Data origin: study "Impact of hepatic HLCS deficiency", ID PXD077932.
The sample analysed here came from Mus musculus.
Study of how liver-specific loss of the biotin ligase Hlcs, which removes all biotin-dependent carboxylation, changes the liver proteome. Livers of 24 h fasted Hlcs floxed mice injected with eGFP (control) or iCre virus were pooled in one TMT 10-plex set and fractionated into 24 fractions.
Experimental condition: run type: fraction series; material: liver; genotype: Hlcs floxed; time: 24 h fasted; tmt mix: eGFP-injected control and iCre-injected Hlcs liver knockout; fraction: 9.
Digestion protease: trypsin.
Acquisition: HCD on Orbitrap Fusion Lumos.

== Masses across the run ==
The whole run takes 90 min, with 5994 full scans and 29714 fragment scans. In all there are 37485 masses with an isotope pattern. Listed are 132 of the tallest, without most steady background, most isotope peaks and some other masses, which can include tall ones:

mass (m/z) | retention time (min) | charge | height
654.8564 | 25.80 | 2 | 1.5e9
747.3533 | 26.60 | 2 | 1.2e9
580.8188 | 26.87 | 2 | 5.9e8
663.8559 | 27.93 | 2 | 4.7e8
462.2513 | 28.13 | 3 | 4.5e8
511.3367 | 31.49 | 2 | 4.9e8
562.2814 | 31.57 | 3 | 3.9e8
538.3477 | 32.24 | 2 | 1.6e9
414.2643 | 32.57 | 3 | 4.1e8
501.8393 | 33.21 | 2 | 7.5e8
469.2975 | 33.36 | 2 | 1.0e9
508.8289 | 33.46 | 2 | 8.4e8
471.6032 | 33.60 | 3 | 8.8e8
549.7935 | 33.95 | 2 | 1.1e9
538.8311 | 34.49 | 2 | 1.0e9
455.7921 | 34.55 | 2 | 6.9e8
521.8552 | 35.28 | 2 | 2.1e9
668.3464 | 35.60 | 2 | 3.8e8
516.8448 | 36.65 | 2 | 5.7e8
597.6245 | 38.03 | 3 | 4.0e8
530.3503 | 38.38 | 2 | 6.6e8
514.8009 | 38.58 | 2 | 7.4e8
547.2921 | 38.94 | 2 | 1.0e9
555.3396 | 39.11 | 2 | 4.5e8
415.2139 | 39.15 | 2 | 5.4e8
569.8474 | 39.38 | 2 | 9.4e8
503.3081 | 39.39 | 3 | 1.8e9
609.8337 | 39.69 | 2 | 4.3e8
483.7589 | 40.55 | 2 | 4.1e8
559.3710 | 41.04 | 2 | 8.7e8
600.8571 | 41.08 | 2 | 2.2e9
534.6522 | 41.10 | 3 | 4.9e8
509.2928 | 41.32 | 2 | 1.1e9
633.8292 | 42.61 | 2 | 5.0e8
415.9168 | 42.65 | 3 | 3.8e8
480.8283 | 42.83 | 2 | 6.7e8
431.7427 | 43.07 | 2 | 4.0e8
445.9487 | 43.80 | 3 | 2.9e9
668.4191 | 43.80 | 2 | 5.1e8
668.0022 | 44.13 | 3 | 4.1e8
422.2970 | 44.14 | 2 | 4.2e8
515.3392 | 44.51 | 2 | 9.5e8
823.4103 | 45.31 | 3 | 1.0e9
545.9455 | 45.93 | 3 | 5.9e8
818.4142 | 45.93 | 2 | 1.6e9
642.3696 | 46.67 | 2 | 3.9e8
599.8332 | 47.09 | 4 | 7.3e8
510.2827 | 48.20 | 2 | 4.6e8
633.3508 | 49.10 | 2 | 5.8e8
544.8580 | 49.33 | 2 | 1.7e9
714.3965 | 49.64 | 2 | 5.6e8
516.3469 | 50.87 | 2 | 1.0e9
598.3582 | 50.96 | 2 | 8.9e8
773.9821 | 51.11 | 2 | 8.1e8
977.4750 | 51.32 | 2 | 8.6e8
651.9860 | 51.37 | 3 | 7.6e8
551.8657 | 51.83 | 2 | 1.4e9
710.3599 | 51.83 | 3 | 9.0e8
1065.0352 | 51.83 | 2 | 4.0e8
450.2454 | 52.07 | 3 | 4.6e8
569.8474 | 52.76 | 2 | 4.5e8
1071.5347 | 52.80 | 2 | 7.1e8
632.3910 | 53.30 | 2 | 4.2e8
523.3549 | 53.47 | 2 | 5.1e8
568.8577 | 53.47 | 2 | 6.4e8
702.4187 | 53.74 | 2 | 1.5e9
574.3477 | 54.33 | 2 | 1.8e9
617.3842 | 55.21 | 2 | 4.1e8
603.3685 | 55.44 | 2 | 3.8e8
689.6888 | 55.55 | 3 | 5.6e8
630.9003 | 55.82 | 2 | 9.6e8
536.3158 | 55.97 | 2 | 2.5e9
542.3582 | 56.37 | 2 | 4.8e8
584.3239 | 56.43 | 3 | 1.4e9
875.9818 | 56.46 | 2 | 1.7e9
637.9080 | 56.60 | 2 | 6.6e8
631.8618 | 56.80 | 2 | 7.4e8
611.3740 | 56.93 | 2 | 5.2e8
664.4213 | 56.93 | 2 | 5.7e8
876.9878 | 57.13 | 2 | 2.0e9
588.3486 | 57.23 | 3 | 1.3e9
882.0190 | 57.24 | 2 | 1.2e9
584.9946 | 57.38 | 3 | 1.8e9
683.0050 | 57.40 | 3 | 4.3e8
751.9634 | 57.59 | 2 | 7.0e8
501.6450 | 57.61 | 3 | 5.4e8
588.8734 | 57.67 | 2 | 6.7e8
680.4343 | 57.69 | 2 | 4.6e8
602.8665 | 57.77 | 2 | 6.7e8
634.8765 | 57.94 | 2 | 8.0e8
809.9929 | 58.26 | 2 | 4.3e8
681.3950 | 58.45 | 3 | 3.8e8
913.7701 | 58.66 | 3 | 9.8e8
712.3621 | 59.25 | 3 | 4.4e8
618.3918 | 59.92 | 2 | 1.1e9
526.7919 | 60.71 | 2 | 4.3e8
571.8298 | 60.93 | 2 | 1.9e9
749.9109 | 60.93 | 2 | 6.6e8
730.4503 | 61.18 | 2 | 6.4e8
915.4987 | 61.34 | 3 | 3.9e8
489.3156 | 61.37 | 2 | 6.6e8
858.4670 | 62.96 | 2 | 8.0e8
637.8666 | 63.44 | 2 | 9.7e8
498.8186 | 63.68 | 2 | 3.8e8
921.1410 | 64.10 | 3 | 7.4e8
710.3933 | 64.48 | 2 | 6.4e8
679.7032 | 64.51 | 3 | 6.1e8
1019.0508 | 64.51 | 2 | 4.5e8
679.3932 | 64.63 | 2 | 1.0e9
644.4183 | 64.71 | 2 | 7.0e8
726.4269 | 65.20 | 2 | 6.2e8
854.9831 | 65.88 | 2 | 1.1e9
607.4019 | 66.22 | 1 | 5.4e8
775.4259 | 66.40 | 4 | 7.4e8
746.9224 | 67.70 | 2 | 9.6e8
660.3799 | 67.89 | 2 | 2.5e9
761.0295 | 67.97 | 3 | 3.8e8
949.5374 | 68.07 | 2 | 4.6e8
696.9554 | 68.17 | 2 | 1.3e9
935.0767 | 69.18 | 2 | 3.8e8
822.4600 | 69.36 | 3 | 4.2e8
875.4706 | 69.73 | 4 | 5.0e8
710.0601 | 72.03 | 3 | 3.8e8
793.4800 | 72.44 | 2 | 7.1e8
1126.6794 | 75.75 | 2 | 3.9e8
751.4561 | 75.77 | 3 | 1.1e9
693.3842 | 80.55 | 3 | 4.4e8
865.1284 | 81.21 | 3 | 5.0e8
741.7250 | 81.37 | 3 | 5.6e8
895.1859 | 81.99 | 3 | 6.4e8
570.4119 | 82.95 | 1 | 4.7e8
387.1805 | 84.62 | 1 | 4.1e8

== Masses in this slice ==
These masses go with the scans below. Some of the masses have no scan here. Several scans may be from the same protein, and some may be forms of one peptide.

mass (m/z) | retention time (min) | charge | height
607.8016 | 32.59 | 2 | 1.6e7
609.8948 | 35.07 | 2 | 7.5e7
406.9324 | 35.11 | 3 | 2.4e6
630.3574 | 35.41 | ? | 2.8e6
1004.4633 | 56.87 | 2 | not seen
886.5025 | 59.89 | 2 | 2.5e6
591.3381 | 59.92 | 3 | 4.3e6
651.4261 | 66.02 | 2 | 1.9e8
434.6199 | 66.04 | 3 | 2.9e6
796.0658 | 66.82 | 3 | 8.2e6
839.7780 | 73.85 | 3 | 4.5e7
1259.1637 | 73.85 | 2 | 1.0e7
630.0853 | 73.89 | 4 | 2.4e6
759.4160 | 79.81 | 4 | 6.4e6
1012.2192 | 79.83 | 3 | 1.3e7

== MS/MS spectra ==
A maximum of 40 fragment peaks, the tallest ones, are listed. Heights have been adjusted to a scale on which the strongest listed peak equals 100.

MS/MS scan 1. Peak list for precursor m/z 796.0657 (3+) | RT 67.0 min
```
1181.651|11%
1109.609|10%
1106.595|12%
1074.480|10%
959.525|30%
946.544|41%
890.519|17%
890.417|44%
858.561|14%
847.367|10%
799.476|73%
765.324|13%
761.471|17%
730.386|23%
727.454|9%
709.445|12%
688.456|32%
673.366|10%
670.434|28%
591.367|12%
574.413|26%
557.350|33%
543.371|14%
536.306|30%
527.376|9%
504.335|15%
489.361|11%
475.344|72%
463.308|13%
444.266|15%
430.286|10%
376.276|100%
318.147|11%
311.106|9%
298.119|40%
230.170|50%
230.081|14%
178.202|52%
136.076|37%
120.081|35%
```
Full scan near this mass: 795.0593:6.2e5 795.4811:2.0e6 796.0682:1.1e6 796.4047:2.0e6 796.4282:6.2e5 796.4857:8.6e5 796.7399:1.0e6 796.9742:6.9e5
Peptide: unknown

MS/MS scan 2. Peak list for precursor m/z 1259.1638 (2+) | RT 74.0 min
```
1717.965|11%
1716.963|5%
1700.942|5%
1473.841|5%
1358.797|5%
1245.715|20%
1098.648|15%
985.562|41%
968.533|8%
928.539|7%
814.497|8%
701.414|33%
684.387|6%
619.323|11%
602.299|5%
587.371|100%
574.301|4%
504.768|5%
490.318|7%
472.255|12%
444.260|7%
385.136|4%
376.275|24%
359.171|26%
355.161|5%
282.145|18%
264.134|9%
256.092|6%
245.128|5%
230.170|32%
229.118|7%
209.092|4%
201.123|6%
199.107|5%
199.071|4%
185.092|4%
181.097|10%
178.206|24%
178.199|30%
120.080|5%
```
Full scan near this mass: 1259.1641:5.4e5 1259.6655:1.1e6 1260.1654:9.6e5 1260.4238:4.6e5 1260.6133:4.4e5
Peptide: VEGSEPTTPFNLFIGNLNPNK(tmt)
Certainty: very high, 99%
Not ruled out: none
Identified fragments:
376.275,y(1)
490.318,y(2)
587.371,y(3)
701.414,y(4)
814.497,y(5)
928.539,y(6)
985.562,y(7)
1098.648,y(8)
1245.715,y(9)
1358.797,y(10)
1716.963,y(13)
229.118,b(2)
684.387,y(4)-NH3
968.533,y(7)-NH3
355.161,b(4)-H2O
201.123,a(2)
181.097,internal PT-H2O
199.107,internal PT
245.128,internal PF
359.171,internal PFN
472.255,internal PFNL
619.323,internal PFNLF
120.080,immonium F
230.170,cleaved tag

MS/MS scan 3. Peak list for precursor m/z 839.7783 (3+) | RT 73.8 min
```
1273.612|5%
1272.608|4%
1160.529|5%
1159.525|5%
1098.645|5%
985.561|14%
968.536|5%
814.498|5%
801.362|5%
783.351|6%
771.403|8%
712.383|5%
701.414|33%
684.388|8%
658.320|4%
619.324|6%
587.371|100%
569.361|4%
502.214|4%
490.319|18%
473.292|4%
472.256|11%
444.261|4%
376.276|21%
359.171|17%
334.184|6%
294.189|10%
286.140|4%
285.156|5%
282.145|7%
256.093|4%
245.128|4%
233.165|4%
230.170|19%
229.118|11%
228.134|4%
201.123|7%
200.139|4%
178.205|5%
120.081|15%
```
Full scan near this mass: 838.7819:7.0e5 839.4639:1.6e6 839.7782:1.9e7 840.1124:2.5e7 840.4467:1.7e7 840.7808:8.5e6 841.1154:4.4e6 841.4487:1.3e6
The same neutral mass as scan 2, at another charge and at about the same time. Shared peaks include that scan's b(2), y(1), y(2), y(3), y(4), y(5), y(7) and y(8).
Peptide: VEGSEPTTPFNLFIGNLNPNK(tmt)
Certainty: very high, 99%
Not ruled out: none
Identified fragments:
376.276,y(1)
490.319,y(2)
587.371,y(3)
294.189,y(3)++
701.414,y(4)
814.498,y(5)
985.561,y(7)
1098.645,y(8)
229.118,b(2)
286.140,b(3)
502.214,b(5)
801.362,b(8)
1159.525,b(11)
1272.608,b(12)
473.292,y(2)-NH3
569.361,y(3)-H2O
684.388,y(4)-NH3
968.536,y(7)-NH3
783.351,b(8)-H2O
201.123,a(2)
200.139,internal NL-CO
228.134,internal NL
245.128,internal PF
285.156,internal IGN
359.171,internal PFN
472.256,internal PFNL
619.324,internal PFNLF
658.320,internal PTTPFN
120.081,immonium F
230.170,cleaved tag
1160.529,b(11) iso1
1273.612,b(12) iso1

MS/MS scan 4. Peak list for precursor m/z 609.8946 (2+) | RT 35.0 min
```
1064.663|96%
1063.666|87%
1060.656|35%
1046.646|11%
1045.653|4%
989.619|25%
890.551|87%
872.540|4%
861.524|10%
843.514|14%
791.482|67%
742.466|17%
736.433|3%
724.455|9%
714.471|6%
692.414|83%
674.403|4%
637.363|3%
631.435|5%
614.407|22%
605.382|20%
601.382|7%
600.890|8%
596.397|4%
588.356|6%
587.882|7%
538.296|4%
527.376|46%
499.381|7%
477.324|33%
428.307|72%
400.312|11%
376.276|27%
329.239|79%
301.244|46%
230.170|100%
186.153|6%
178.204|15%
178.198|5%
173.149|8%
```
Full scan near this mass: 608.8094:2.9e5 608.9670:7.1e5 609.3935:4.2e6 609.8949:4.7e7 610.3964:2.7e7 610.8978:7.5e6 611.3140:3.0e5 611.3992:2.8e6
Peptide: (tmt)-VVVSQTK(tmt)
Certainty: very high, 99%
Not ruled out: none
Identified fragments:
376.276,y(1)
477.324,y(2)
605.382,y(3)
692.414,y(4)
791.482,y(5)
890.551,y(6)
329.239,b(1)
428.307,b(2)
527.376,b(3)
614.407,b(4)
742.466,b(5)
843.514,b(6)
588.356,y(3)-NH3
674.403,y(4)-H2O
872.540,y(6)-H2O
596.397,b(4)-H2O
724.455,b(5)-H2O
301.244,a(1)
400.312,a(2)
499.381,a(3)
714.471,a(5)
600.890,precursor-H2O++
601.382,precursor-NH3++
230.170,cleaved tag

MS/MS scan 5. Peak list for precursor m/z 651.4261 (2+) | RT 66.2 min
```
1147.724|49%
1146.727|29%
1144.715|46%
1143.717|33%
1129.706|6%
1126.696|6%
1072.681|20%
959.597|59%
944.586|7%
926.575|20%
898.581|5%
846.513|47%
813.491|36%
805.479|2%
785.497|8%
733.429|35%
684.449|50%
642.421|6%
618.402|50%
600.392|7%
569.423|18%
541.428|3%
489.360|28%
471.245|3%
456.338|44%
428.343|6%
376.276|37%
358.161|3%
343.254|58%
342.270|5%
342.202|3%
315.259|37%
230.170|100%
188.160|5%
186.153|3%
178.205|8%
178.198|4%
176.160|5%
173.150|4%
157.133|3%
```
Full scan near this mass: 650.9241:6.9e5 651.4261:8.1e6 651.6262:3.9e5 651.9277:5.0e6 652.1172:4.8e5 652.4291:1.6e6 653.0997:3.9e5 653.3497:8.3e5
Peptide: (tmt)-IILDELK(tmt)
Certainty: very high, 99%
Not ruled out: none
Identified fragments:
376.276,y(1)
489.360,y(2)
618.402,y(3)
733.429,y(4)
846.513,y(5)
959.597,y(6)
343.254,b(1)
456.338,b(2)
569.423,b(3)
684.449,b(4)
813.491,b(5)
926.575,b(6)
600.392,y(3)-H2O
315.259,a(1)
428.343,a(2)
541.428,a(3)
785.497,a(5)
898.581,a(6)
642.421,precursor-H2O++
342.202,internal ILD
358.161,internal LDE
471.245,internal ILDE
230.170,cleaved tag

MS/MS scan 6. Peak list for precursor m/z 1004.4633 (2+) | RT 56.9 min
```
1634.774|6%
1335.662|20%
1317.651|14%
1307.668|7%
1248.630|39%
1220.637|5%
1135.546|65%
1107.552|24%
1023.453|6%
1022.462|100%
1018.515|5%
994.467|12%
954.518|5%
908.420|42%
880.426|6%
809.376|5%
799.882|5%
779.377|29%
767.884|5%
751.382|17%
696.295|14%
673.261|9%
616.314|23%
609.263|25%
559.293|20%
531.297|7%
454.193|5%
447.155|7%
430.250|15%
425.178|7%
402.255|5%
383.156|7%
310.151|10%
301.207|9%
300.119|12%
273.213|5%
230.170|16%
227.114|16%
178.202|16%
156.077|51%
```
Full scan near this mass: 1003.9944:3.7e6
Peptide: (tmt)-AEEGYENLLSPSDM(ox)AH
Certainty: very high, 99%
Not ruled out: none
Identified fragments:
156.077,y(1)
227.114,y(2)
673.261,y(6)
301.207,b(1)
430.250,b(2)
559.293,b(3)
616.314,b(4)
779.377,b(5)
908.420,b(6)
1022.462,b(7)
1135.546,b(8)
1248.630,b(9)
1335.662,b(10)
1634.774,b(13)
310.151,y(3)-CH4SO
425.178,y(4)-CH4SO
609.263,y(6)-CH4SO
696.295,y(7)-CH4SO
809.376,y(8)-CH4SO
1317.651,b(10)-H2O
273.213,a(1)
402.255,a(2)
531.297,a(3)
751.382,a(5)
880.426,a(6)
994.467,a(7)
1107.552,a(8)
1220.637,a(9)
1307.668,a(10)
300.119,internal PSD
447.155,internal PSDM(ox)
230.170,cleaved tag

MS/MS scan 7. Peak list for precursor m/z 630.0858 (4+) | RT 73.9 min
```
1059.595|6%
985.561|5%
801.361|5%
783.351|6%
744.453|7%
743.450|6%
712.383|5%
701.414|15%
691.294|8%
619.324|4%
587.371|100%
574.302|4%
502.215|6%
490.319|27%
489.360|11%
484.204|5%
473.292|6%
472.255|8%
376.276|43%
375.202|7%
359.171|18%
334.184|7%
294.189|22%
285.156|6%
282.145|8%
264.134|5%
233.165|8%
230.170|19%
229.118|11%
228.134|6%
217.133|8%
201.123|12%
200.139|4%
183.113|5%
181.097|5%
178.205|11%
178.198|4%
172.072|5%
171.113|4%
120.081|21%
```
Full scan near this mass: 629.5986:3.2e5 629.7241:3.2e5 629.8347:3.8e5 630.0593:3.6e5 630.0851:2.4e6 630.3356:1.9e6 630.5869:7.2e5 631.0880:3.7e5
The same neutral mass as scan 3, at another charge and at about the same time. Recurring here: that scan's b(5), b(8), y(1), y(2), y(3), y(3)++, y(4) and y(7).
Peptide: VEGSEPTTPFNLFIGNLNPNK(tmt)
Certainty: high, 90%
Not ruled out: none
Identified fragments:
376.276,y(1)
490.319,y(2)
587.371,y(3)
294.189,y(3)++
701.414,y(4)
985.561,y(7)
229.118,b(2)
502.215,b(5)
801.361,b(8)
473.292,y(2)-NH3
484.204,b(5)-H2O
783.351,b(8)-H2O
201.123,a(2)
171.113,internal IG
172.072,internal GN
200.139,internal NL-CO
228.134,internal NL
285.156,internal IGN
359.171,internal PFN
375.202,internal FNL
472.255,internal PFNL
619.324,internal PFNLF
120.081,immonium F
230.170,cleaved tag

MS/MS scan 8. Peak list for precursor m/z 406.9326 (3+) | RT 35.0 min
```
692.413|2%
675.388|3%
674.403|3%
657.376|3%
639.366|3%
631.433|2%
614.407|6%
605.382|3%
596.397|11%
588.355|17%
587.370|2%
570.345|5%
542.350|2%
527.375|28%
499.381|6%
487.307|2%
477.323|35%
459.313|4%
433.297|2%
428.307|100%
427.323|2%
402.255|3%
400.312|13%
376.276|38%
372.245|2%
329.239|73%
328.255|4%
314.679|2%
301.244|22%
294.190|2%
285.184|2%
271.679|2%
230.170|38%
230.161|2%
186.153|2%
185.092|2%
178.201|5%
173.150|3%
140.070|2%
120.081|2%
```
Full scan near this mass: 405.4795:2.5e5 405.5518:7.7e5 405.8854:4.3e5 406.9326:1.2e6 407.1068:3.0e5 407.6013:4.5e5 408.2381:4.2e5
The same neutral mass as scan 4, at another charge and at about the same time. Shared peaks include scan 4's b(1), b(2), b(3), b(4), y(1), y(2), y(3) and y(4).
Peptide: (tmt)-VVVSQTK(tmt)
Certainty: very high, 99%
Not ruled out: none
Identified fragments:
376.276,y(1)
477.323,y(2)
605.382,y(3)
692.413,y(4)
329.239,b(1)
428.307,b(2)
527.375,b(3)
614.407,b(4)
459.313,y(2)-H2O
230.161,y(2)-H2O++
587.370,y(3)-H2O
588.355,y(3)-NH3
294.190,y(3)-H2O++
674.403,y(4)-H2O
675.388,y(4)-NH3
596.397,b(4)-H2O
301.244,a(1)
400.312,a(2)
499.381,a(3)
230.170,cleaved tag

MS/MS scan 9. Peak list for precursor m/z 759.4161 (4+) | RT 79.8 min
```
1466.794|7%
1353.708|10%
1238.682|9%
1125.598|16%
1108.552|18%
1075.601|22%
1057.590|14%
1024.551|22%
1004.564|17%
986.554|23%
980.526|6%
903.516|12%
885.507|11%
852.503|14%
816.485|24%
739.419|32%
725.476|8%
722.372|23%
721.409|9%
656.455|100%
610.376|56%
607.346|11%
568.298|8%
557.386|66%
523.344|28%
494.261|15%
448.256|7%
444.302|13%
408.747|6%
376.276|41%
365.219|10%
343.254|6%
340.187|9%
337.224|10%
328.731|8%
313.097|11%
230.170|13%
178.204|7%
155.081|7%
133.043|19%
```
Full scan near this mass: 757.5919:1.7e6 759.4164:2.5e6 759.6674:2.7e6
Peptide: (tmt)-LTLVC(cam)STAPGPLELDLTGDLESFK(tmt)
Certainty: very high, 99%
Not ruled out: none
Identified fragments:
376.276,y(1)
523.344,y(2)
610.376,y(3)
739.419,y(4)
852.503,y(5)
1024.551,y(7)
1125.598,y(8)
1238.682,y(9)
1353.708,y(10)
1466.794,y(11)
980.526,y(16)++
343.254,b(1)
444.302,b(2)
557.386,b(3)
656.455,b(4)
816.485,b(5)
903.516,b(6)
1004.564,b(7)
1075.601,b(8)
721.409,y(4)-H2O
885.507,b(6)-H2O
986.554,b(7)-H2O
1057.590,b(8)-H2O
155.081,internal PG
340.187,internal PLE
365.219,internal PGPL
494.261,internal PGPLE
568.298,internal PLELD
607.346,internal PGPLEL
133.043,immonium C(cam)
230.170,cleaved tag

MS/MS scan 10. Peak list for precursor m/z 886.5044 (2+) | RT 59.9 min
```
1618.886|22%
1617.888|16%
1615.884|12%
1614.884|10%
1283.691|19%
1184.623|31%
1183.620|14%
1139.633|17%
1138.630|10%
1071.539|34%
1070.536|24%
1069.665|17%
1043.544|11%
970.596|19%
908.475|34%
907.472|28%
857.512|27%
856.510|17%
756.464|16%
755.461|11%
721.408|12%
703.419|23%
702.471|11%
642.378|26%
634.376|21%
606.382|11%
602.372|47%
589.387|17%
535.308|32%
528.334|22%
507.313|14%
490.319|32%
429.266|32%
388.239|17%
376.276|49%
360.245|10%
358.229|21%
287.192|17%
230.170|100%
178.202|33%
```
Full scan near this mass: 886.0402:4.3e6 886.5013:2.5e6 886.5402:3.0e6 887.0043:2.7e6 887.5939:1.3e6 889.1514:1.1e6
Peptide: (tmt)-GTFVSGEYLVNK(tmt)
Certainty: very high, 99%
Not ruled out: none
Identified fragments:
376.276,y(1)
490.319,y(2)
589.387,y(3)
702.471,y(4)
1138.630,y(8)
287.192,b(1)
388.239,b(2)
535.308,b(3)
634.376,b(4)
721.408,b(5)
907.472,b(7)
1070.536,b(8)
1183.620,b(9)
360.245,a(2)
507.313,a(3)
606.382,a(4)
230.170,cleaved tag
Looks chimeric with: (tmt)-GAAVNLTLVTPEK(tmt) [z=2] - b(2) 358.229, b(3) 429.266, b(4) 528.334, y(3) 602.372, b(5) 642.378, y(4) 703.419, b(6) 755.461, b(7) 856.510

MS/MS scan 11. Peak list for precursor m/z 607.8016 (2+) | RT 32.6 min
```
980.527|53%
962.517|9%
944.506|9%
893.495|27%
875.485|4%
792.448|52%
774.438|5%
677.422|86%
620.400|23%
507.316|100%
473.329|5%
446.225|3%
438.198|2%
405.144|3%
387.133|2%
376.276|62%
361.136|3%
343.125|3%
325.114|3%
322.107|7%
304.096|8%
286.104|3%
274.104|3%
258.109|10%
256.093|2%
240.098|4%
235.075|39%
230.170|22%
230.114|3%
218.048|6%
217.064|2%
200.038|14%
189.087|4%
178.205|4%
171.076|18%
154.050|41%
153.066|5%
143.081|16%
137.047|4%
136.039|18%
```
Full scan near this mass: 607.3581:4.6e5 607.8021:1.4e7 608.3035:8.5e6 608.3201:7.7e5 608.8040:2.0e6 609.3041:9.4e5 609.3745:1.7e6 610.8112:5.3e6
Peptide: SM(ox)STDGLMK(tmt)
Certainty: very high, 99%
Not ruled out: none
Identified fragments:
376.276,y(1)
507.316,y(2)
620.400,y(3)
677.422,y(4)
792.448,y(5)
893.495,y(6)
980.527,y(7)
235.075,b(2)
322.107,b(3)
774.438,y(5)-H2O
875.485,y(6)-H2O
962.517,y(7)-H2O
171.076,b(2)-CH4SO
217.064,b(2)-H2O
258.109,b(3)-CH4SO
304.096,b(3)-H2O
405.144,b(4)-H2O
189.087,internal ST
256.093,internal TDG-H2O
274.104,internal TDG
361.136,internal STDG
230.170,cleaved tag

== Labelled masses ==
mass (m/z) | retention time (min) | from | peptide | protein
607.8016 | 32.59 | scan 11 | SM(ox)STDGLMK(tmt) | Cs
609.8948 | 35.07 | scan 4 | (tmt)-VVVSQTK(tmt) | Ncl
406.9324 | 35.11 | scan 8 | (tmt)-VVVSQTK(tmt) | Ncl
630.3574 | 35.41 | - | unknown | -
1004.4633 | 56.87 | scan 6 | (tmt)-AEEGYENLLSPSDM(ox)AH | Lrpap1
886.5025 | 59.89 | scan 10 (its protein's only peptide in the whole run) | (tmt)-GTFVSGEYLVNK(tmt) | Ifi204 (rests on one peptide)
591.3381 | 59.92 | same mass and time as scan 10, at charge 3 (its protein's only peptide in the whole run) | (tmt)-GTFVSGEYLVNK(tmt) | Ifi204 (rests on one peptide)
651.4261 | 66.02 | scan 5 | (tmt)-IILDELK(tmt) | Ugt2b36
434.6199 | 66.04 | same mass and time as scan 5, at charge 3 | (tmt)-IILDELK(tmt) | Ugt2b36
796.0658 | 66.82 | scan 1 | unknown | -
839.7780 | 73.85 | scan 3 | VEGSEPTTPFNLFIGNLNPNK(tmt) | Ncl
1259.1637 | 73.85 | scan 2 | VEGSEPTTPFNLFIGNLNPNK(tmt) | Ncl
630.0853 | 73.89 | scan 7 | VEGSEPTTPFNLFIGNLNPNK(tmt) | Ncl
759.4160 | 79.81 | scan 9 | (tmt)-LTLVC(cam)STAPGPLELDLTGDLESFK(tmt) | Arhgdia
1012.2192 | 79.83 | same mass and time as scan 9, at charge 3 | (tmt)-LTLVC(cam)STAPGPLELDLTGDLESFK(tmt) | Arhgdia

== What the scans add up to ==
- Scans 2, 3, 4, 7 and 8: 2 peptides of Nucleolin (Ncl, P09405). These scans cover residues 64-70 and 300-320 of its 707 residues.